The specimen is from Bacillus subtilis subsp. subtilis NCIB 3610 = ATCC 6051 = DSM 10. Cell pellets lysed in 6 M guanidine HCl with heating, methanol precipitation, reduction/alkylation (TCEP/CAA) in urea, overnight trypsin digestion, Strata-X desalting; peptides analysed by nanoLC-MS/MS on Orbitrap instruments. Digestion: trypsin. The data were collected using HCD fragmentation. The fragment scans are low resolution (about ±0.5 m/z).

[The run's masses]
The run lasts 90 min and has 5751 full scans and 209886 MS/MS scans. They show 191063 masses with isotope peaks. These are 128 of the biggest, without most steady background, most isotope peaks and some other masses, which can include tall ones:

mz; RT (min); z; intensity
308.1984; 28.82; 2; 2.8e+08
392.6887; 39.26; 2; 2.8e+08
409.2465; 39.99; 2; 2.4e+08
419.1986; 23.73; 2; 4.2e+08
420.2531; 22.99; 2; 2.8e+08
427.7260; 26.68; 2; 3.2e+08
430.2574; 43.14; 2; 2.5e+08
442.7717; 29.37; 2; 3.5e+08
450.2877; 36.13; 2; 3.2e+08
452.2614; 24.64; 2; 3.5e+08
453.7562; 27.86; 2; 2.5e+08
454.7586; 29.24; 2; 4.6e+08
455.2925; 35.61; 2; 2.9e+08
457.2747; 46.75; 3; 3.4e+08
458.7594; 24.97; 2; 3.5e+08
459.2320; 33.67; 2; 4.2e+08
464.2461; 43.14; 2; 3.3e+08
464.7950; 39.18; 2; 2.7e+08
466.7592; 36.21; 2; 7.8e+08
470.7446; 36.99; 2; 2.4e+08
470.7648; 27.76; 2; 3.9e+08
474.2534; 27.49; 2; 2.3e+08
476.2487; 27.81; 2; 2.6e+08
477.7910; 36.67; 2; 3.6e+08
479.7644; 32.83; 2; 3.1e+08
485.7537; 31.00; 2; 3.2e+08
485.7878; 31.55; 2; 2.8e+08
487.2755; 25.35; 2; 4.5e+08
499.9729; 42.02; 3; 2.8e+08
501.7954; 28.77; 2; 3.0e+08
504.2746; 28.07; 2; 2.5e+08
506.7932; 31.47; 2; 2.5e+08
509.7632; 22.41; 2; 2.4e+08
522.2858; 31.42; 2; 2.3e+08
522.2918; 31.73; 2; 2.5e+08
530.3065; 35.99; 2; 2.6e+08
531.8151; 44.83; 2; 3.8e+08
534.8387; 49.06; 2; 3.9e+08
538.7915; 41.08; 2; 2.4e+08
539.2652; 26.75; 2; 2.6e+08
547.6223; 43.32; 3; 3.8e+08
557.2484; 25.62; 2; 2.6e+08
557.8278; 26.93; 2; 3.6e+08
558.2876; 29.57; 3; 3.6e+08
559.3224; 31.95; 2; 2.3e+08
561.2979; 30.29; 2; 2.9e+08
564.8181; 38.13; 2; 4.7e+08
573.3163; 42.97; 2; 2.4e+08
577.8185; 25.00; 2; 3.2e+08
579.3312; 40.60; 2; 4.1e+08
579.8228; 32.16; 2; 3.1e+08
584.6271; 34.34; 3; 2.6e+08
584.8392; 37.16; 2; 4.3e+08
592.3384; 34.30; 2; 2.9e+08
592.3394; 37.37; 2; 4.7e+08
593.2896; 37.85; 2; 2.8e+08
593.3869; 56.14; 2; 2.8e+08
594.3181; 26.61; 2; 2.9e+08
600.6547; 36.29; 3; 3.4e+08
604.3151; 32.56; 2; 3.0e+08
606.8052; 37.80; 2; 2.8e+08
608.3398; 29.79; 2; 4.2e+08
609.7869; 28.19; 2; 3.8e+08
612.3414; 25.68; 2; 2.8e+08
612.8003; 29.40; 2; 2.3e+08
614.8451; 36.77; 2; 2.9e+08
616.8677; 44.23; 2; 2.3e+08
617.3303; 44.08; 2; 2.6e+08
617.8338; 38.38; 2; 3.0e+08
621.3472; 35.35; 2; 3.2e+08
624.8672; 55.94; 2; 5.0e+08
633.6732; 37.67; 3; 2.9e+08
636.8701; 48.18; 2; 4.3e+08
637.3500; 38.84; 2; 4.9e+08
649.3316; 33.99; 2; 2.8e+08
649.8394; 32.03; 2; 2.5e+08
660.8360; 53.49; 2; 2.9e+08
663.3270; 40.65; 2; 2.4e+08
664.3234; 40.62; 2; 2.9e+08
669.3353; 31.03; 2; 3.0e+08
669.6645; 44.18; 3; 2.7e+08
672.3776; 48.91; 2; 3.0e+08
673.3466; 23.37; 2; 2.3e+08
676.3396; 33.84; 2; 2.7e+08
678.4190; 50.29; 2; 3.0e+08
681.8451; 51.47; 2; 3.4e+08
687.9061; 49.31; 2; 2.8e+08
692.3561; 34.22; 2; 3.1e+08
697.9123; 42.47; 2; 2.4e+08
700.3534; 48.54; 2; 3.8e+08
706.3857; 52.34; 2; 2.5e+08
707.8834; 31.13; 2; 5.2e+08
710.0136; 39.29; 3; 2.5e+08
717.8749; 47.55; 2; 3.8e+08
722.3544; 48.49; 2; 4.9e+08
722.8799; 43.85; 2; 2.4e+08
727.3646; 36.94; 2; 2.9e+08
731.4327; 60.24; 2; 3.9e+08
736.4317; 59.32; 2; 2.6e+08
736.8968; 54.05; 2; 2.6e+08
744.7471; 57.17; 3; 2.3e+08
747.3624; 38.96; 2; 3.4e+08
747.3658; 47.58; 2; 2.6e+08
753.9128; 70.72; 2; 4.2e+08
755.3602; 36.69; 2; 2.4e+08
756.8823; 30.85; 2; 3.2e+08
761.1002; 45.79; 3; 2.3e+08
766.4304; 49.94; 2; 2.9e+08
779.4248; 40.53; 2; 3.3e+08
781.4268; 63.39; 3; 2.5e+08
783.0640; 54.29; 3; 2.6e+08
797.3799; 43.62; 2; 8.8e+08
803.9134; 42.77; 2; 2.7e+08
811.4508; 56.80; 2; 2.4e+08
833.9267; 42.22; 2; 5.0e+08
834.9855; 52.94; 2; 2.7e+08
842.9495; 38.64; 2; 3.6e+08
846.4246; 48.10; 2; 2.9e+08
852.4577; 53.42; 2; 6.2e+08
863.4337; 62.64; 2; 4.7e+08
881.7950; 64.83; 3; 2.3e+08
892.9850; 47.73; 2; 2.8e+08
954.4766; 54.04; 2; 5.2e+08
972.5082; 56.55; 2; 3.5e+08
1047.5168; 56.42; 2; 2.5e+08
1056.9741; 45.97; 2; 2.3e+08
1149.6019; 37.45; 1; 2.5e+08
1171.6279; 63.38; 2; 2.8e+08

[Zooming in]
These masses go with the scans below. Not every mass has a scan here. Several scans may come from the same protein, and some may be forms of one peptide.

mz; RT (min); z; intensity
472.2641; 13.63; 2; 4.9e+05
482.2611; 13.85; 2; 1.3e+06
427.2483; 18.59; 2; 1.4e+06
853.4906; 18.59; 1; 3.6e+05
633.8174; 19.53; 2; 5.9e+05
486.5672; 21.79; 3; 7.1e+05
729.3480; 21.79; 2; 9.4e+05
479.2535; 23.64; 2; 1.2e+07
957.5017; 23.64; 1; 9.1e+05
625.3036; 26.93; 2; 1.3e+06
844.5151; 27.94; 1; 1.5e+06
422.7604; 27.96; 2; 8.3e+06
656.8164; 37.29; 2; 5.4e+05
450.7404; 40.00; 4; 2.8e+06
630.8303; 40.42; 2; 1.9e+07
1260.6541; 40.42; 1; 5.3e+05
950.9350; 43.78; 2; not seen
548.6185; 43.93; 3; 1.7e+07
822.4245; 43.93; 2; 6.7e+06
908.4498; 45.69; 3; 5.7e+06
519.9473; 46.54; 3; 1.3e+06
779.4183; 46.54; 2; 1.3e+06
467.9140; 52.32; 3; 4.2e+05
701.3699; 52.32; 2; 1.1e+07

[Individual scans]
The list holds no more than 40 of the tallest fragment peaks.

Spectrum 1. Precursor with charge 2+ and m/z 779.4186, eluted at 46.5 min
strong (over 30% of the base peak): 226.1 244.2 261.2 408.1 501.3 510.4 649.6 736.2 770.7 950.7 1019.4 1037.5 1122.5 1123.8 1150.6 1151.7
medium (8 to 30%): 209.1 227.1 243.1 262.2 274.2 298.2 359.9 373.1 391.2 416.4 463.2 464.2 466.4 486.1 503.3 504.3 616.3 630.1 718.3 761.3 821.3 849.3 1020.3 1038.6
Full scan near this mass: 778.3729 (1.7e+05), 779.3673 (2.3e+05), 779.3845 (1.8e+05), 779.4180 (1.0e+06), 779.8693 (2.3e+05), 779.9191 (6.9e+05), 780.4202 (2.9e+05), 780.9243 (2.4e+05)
Peaks accounted for: 261.2 = y2, 408.1 = y3, 244.2 = b2, 486.1 = b4, 736.2 = b6, 849.3 = b7, 950.7 = b8, 1037.5 = b9, 1150.6 = b10, 243.1 = y2-18, 391.2 = y3-17, 503.3 = y4-18, 226.1 = b2-18, 718.3 = b6-18, 649.6 = b11^2 or b5, 770.7 = prec-18^2, 1038.6 = b9 M+1, 1151.7 = b10 M+1
Peptide call: RSIEYSLTSIFNK
How sure: 0.99
Protein: Transcriptional regulatory protein ComA (comA, P14204)

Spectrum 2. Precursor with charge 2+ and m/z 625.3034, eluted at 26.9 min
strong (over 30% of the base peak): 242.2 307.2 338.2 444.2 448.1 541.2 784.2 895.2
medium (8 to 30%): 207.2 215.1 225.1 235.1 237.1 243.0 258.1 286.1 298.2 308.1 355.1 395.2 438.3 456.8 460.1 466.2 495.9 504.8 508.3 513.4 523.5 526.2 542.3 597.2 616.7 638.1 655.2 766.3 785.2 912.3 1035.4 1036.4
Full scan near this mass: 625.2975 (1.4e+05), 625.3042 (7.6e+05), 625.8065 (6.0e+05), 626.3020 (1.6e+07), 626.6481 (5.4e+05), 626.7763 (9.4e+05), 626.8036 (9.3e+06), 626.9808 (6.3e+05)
Peaks accounted for: 307.2 = y2, 444.2 = y3, 541.2 = y4, 655.2 = y5, 784.2 = y6, 912.3 = y7, 456.8 = y7^2, 513.4 = y8^2, 225.1 = b2, 338.2 = b3, 466.2 = b4, 766.3 = y6-18, 207.2 = b2-18, 448.1 = b4-18, 438.3 = a4, 542.3 = y4 M+1, 785.2 = y6 M+1
Peptide call: (pyro)-QILQENPHC(cam)K
How sure: 0.99
Protein: Transcriptional regulatory protein ComA (comA, P14204)

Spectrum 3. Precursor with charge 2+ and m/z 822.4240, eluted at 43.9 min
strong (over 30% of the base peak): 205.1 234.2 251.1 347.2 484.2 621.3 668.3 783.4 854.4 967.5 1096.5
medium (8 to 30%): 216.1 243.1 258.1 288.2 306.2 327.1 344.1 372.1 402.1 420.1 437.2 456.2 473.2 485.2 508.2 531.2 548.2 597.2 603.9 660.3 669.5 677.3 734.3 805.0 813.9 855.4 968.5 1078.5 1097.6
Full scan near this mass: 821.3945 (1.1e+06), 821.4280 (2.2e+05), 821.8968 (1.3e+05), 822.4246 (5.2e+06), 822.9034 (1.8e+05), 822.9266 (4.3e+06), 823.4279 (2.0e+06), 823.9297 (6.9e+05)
Peaks accounted for: 234.2 = y2, 347.2 = y3, 484.2 = y4, 597.2 = y5, 668.3 = y6, 783.4 = y7, 854.4 = y8, 967.5 = y9, 1096.5 = y10, 205.1 = b2, 306.2 = b3, 420.1 = b4, 548.2 = b5, 677.3 = b6, 216.1 = y2-18, 1078.5 = y10-18, 603.9 = y11-18^2, 288.2 = b3-18, 402.1 = b4-18, 531.2 = b5-17, 660.3 = b6-17, 485.2 = y4 M+1, 855.4 = y8 M+1, 968.5 = y9 M+1, 1097.6 = y10 M+1
Peptide call: GFTNQEIADALHLSK
How sure: 0.99
Protein: Transcriptional regulatory protein ComA (comA, P14204)

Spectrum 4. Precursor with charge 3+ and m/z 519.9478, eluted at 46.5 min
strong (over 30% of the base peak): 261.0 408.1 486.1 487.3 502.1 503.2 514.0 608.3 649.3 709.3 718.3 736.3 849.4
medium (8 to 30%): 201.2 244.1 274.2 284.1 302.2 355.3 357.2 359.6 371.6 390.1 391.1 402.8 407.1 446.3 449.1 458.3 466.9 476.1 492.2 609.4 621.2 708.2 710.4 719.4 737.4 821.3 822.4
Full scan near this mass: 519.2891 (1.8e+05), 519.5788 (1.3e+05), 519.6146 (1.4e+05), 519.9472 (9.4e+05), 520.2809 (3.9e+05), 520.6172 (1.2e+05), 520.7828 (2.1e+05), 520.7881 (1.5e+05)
The same neutral mass as scan 1, at another charge and at about the same time. Recurring here: that scan's b4, b6, b7, y2 and y3.
Peaks accounted for: 261.0 = y2, 408.1 = y3, 608.3 = y5, 709.3 = y6, 355.3 = y6^2, 822.4 = y7, 357.2 = b3, 486.1 = b4, 736.3 = b6, 849.4 = b7, 476.1 = b8^2, 390.1 = y3-18, 391.1 = y3-17, 503.2 = y4-18, 402.8 = y7-18^2, 446.3 = y8-18^2, 718.3 = b6-18, 359.6 = b6-18^2, 466.9 = b8-18^2, 649.3 = b5 or b11^2, 514.0 = prec-18^3, 609.4 = y5 M+1, 710.4 = y6 M+1, 719.4 = b6-18 M+1, 737.4 = b6 M+1
Peptide call: RSIEYSLTSIFNK
How sure: 0.99
Protein: Transcriptional regulatory protein ComA (comA, P14204)

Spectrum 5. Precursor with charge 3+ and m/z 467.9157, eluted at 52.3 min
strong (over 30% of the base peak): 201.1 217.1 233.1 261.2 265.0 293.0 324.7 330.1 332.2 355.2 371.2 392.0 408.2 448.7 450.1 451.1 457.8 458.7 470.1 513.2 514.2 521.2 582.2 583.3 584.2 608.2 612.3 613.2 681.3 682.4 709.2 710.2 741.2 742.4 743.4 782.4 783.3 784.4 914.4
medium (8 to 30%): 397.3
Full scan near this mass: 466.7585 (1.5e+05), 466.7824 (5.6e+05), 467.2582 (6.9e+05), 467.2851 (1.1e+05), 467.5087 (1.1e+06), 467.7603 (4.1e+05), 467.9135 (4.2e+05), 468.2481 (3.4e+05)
Against scan 4, this peptide measures about 156.10 Da lighter. Shared peaks include scan 4's y2, y3, y5 and y6^2. Moved by the same mass: that scan's b3 to 201.1 (b2 here), b4 to 330.1 (b3 here).
Peaks accounted for: 261.2 = y2, 408.2 = y3, 521.2 = y4, 608.2 = y5, 355.2 = y6^2, 201.1 = b2, 330.1 = b3, 397.3 = b7^2
Peptide call: SIEYSLTSIFNK
How sure: 0.99
Protein: Transcriptional regulatory protein ComA (comA, P14204)

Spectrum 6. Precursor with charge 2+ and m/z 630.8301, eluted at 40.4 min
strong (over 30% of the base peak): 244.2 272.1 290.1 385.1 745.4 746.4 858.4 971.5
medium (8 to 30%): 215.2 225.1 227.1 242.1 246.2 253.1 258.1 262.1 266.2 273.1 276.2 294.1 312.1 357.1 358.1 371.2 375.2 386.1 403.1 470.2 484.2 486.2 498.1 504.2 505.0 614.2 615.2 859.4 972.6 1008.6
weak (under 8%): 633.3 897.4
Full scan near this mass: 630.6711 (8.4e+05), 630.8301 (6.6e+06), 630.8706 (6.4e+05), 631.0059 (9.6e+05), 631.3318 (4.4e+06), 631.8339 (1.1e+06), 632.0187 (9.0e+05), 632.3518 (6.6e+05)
Peaks accounted for: 276.2 = y2, 375.2 = y3, 504.2 = y4, 745.4 = y6, 858.4 = y7, 971.5 = y8, 290.1 = b2, 403.1 = b3, 258.1 = y2-18, 357.1 = y3-18, 615.2 = y5-17, 272.1 = b2-18, 385.1 = b3-18, 498.1 = b4-18, 262.1 = a2, 486.2 = y4-18 or y8^2, 386.1 = b3-18 M+1, 746.4 = y6 M+1, 859.4 = y7 M+1, 972.6 = y8 M+1
Peptide call: EC(cam)LILQEVEK
How sure: 0.99
Protein: Transcriptional regulatory protein ComA (comA, P14204)

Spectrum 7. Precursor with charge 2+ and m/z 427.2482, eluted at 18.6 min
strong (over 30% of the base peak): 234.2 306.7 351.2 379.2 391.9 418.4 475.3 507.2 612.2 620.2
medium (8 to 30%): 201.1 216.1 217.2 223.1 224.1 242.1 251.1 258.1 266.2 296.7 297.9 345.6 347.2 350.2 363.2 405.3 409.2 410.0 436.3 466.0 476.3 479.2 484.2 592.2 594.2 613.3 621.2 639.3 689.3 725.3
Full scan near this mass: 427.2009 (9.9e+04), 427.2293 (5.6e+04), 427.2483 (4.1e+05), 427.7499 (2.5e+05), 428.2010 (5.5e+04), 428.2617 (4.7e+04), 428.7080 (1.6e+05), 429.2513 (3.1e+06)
Peaks accounted for: 234.2 = y2, 347.2 = y3, 475.3 = y5, 612.2 = y6, 306.7 = y6^2, 725.3 = y7, 363.2 = y7^2, 391.9 = y8^2, 242.1 = b3, 379.2 = b4, 436.3 = b5, 507.2 = b6, 620.2 = b7, 216.1 = y2-18, 689.3 = b8-18, 476.3 = y5 M+1, 613.3 = y6 M+1, 621.2 = b7 M+1
Peptide call: AGLHGAISK
How sure: 0.99
Protein: Transcriptional regulatory protein ComA (comA, P14204)

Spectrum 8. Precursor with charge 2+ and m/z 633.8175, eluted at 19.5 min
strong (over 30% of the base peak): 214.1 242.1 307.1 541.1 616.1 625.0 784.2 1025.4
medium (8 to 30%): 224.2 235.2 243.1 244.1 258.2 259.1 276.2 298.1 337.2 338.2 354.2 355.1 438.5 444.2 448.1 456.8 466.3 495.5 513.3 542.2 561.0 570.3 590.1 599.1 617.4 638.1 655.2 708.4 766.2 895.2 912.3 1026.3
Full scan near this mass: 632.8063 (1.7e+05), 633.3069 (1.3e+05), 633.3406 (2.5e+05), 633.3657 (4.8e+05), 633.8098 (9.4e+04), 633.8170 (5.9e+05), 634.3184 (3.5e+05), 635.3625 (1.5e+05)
Against scan 2, the neutral mass is about 17.03 Da heavier. The peaks in common include that scan's y2, y3, y4, y5, y6, y7, y7^2 and y8^2. Moved by the same mass: scan 2's b2 to 242.1, b3 to 355.1.
Peaks accounted for: 307.1 = y2, 444.2 = y3, 541.1 = y4, 655.2 = y5, 784.2 = y6, 912.3 = y7, 456.8 = y7^2, 1025.4 = y8, 513.3 = y8^2, 242.1 = b2, 355.1 = b3, 766.2 = y6-18, 337.2 = b3-18, 338.2 = b3-17, 466.3 = b4-17, 708.4 = b6-18, 214.1 = a2, 625.0 = prec-18^2, 542.2 = y4 M+1, 1026.3 = y8 M+1
Peptide call: QILQENPHC(cam)K
How sure: 0.99
Protein: Transcriptional regulatory protein ComA (comA, P14204)

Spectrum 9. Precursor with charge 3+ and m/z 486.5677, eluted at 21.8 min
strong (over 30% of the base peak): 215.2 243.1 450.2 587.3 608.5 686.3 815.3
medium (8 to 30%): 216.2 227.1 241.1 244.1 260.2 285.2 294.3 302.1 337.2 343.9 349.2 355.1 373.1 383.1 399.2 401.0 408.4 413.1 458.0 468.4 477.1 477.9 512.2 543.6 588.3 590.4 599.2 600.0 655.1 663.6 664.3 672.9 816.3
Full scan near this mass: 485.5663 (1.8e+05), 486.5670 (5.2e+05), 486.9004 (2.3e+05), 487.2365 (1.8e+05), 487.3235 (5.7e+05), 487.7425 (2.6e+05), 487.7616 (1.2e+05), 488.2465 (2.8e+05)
Peaks accounted for: 349.2 = y3, 450.2 = y4, 587.3 = y5, 294.3 = y5^2, 686.3 = y6, 343.9 = y6^2, 815.3 = y7, 408.4 = y7^2, 458.0 = y8^2, 543.6 = y10^2, 608.5 = y11^2, 672.9 = y12^2, 243.1 = b2, 215.2 = a2, 599.2 = b11^2 or y11-18^2, 588.3 = y5 M+1, 816.3 = y7 M+1
Peptide call: LEEDGVEVHTSSR
How sure: 0.99
Protein: Dihydrolipoyl dehydrogenase (acoL, O34324)

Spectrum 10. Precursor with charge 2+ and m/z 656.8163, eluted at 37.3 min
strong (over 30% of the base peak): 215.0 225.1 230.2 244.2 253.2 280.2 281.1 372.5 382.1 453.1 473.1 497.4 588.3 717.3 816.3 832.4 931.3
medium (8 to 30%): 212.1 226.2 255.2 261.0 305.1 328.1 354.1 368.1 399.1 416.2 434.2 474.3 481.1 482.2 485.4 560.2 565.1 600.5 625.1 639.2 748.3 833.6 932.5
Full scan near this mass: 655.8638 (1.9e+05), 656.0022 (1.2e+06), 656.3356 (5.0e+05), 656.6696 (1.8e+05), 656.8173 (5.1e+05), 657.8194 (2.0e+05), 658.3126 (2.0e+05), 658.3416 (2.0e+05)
Peaks accounted for: 305.1 = y3, 434.2 = y4, 565.1 = y5, 368.1 = y7^2, 832.4 = y8, 485.4 = y9^2, 600.5 = y11^2, 481.1 = b4, 748.3 = b7, 416.2 = y4-18, 560.2 = b5-18, 833.6 = y8 M+1
Peptide call: IDDHPAVMEGTK
How sure: 0.99
Protein: Transcriptional regulatory protein ComA (comA, P14204)

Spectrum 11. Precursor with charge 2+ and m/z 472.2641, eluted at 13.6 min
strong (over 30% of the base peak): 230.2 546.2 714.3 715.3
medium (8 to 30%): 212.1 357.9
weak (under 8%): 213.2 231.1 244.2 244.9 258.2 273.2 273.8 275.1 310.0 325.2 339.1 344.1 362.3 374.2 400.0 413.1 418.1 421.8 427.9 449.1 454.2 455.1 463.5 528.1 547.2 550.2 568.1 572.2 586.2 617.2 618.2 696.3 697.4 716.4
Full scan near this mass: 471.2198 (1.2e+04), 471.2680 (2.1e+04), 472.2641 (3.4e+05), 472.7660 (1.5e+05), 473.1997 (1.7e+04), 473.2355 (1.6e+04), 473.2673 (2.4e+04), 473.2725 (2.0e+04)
Peaks accounted for: 362.3 = y3, 546.2 = y5, 273.8 = y5^2, 617.2 = y6, 714.3 = y7, 357.9 = y7^2, 421.8 = y8^2, 230.2 = b2, 258.2 = y2-17, 528.1 = y5-18, 696.3 = y7-18, 212.1 = b2-18, 547.2 = y5 M+1, 618.2 = y6 M+1, 715.3 = y7 M+1
Peptide call: TKPAPSSQK
How sure: 0.99
Protein: Transcriptional regulatory protein ComA (comA, P14204)

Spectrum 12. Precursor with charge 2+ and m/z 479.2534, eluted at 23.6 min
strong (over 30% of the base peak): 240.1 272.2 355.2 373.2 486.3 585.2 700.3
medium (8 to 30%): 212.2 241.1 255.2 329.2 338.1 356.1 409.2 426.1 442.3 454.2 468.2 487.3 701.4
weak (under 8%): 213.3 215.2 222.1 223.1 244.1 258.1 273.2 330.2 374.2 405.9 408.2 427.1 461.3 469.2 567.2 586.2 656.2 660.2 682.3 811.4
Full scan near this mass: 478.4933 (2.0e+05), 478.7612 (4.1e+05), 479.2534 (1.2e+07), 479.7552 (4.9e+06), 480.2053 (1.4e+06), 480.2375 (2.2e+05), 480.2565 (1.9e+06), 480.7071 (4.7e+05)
Peaks accounted for: 272.2 = y2, 373.2 = y3, 486.3 = y4, 700.3 = y6, 258.1 = b2, 255.2 = y2-17, 468.2 = y4-18, 682.3 = y6-18, 811.4 = y7-17, 240.1 = b2-18, 454.2 = b4-18, 567.2 = b5-18, 355.2 = b3-18 or y3-18, 585.2 = b5 or y5, 374.2 = y3 M+1, 487.3 = y4 M+1, 701.4 = y6 M+1
Peptide call: EQDVLTPR
How sure: 0.99
Protein: Transcriptional regulatory protein ComA (comA, P14204)

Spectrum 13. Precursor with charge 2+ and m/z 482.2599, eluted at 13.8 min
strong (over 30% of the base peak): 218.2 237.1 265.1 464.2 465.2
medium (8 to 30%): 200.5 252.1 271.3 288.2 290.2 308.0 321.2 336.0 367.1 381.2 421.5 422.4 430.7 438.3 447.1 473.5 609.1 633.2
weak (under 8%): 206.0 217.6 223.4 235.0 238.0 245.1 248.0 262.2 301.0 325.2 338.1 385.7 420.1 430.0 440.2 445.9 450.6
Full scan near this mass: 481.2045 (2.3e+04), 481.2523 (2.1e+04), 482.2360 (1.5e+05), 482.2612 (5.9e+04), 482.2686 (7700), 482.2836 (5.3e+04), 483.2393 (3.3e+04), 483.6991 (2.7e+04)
Peaks accounted for: no ion series assigned
Peptide call: not identified

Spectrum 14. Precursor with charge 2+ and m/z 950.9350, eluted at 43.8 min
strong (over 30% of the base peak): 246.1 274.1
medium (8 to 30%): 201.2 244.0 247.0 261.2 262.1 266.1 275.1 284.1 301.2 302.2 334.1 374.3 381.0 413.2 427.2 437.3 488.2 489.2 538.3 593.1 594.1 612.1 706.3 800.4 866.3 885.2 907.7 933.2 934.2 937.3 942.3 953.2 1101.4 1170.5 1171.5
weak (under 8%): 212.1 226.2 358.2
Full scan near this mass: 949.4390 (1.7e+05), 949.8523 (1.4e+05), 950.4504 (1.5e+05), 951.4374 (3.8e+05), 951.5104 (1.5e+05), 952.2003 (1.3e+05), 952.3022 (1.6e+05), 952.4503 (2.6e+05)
Peaks accounted for: 593.1 = y5, 706.3 = y6, 866.3 = y7, 937.3 = y8, 274.1 = b2, 437.3 = b3, 538.3 = b4, 246.1 = a2
Peptide call: C(cam)IYTSPEIAC(cam)IGMTER
How sure: 0.90
Protein: Dihydrolipoyl dehydrogenase (acoL, O34324)

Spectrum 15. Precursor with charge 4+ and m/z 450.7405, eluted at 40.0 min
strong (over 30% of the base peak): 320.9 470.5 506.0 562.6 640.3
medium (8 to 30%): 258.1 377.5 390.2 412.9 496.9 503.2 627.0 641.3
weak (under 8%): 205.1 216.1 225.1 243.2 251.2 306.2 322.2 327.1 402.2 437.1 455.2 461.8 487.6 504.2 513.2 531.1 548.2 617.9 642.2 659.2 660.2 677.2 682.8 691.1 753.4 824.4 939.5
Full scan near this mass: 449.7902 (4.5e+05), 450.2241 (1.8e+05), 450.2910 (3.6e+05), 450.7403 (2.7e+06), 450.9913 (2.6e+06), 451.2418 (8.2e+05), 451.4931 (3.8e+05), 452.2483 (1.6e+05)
Compared with scan 3, the neutral mass is about 156.10 Da heavier. Shared peaks include scan 3's b2, b3, b5 and b6. Moved by the same mass: scan 3's y2 to 390.2 (y3 here), y3 to 503.2 (y4 here), y4 to 640.3 (y5 here), y5 to 753.4 (y6 here), y6 to 824.4 (y7 here).
Peaks accounted for: 390.2 = y3, 503.2 = y4, 640.3 = y5, 320.9 = y5^2, 753.4 = y6, 377.5 = y6^2, 824.4 = y7, 412.9 = y7^2, 939.5 = y8, 470.5 = y8^2, 506.0 = y9^2, 562.6 = y10^2, 627.0 = y11^2, 205.1 = b2, 306.2 = b3, 548.2 = b5, 677.2 = b6, 496.9 = y9-18^2, 402.2 = b4-18, 531.1 = b5-17, 659.2 = b6-18, 504.2 = y4 M+1, 641.3 = y5 M+1
Peptide call: GFTNQEIADALHLSKR
How sure: 0.99
Protein: Transcriptional regulatory protein ComA (comA, P14204)

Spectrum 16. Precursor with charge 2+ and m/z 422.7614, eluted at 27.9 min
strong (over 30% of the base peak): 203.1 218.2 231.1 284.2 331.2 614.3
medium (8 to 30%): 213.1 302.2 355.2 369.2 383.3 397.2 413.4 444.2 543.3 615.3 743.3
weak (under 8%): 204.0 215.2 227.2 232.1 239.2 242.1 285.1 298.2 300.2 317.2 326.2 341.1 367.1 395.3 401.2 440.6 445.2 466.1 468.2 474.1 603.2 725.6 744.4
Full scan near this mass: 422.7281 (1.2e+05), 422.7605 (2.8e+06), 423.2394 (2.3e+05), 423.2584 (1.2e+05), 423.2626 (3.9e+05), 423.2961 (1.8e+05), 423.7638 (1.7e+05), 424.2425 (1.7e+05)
Peaks accounted for: 218.2 = y2, 331.2 = y3, 444.2 = y4, 543.3 = y5, 614.3 = y6, 743.3 = y7, 231.1 = b2, 302.2 = b3, 401.2 = b4, 725.6 = y7-18, 213.1 = b2-18, 284.2 = b3-18, 383.3 = b4-18, 203.1 = a2, 445.2 = y4 M+1, 615.3 = y6 M+1, 744.4 = y7 M+1
Peptide call: TEAVLIAK
How sure: 0.99
Protein: Transcriptional regulatory protein ComA (comA, P14204)

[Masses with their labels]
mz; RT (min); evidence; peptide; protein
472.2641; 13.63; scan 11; TKPAPSSQK; comA
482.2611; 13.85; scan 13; no label; -
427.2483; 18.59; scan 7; AGLHGAISK; comA
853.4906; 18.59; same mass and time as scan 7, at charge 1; AGLHGAISK; comA
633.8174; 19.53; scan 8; QILQENPHC(cam)K; comA
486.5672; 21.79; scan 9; LEEDGVEVHTSSR; acoL
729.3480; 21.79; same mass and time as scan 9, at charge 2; LEEDGVEVHTSSR; acoL
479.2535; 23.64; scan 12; EQDVLTPR; comA
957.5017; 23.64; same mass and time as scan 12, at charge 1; EQDVLTPR; comA
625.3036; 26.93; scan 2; (pyro)-QILQENPHC(cam)K; comA
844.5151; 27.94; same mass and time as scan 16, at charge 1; TEAVLIAK; comA
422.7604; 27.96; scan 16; TEAVLIAK; comA
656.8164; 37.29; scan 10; IDDHPAVMEGTK; comA
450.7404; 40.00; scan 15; GFTNQEIADALHLSKR; comA
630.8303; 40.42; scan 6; EC(cam)LILQEVEK; comA
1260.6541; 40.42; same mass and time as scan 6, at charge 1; EC(cam)LILQEVEK; comA
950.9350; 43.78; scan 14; C(cam)IYTSPEIAC(cam)IGMTER; acoL
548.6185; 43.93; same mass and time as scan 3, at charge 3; GFTNQEIADALHLSK; comA
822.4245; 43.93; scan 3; GFTNQEIADALHLSK; comA
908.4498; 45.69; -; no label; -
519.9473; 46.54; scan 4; RSIEYSLTSIFNK; comA
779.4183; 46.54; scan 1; RSIEYSLTSIFNK; comA
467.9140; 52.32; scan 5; SIEYSLTSIFNK; comA
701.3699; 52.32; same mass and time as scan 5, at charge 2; SIEYSLTSIFNK; comA

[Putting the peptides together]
- Scans 1, 2, 3, 4, 5, 6, 7, 8, 10, 11, 12, 15 and 16: 11 peptides of Transcriptional regulatory protein ComA (comA, P14204). These scans cover residues 7-18, 70-79, 98-106, 141-195 and 202-209 of its 214 residues.
- Scans 9 and 14: 2 peptides of Dihydrolipoyl dehydrogenase (acoL, O34324). These scans cover residues 221-233 and 342-357 of its 458 residues.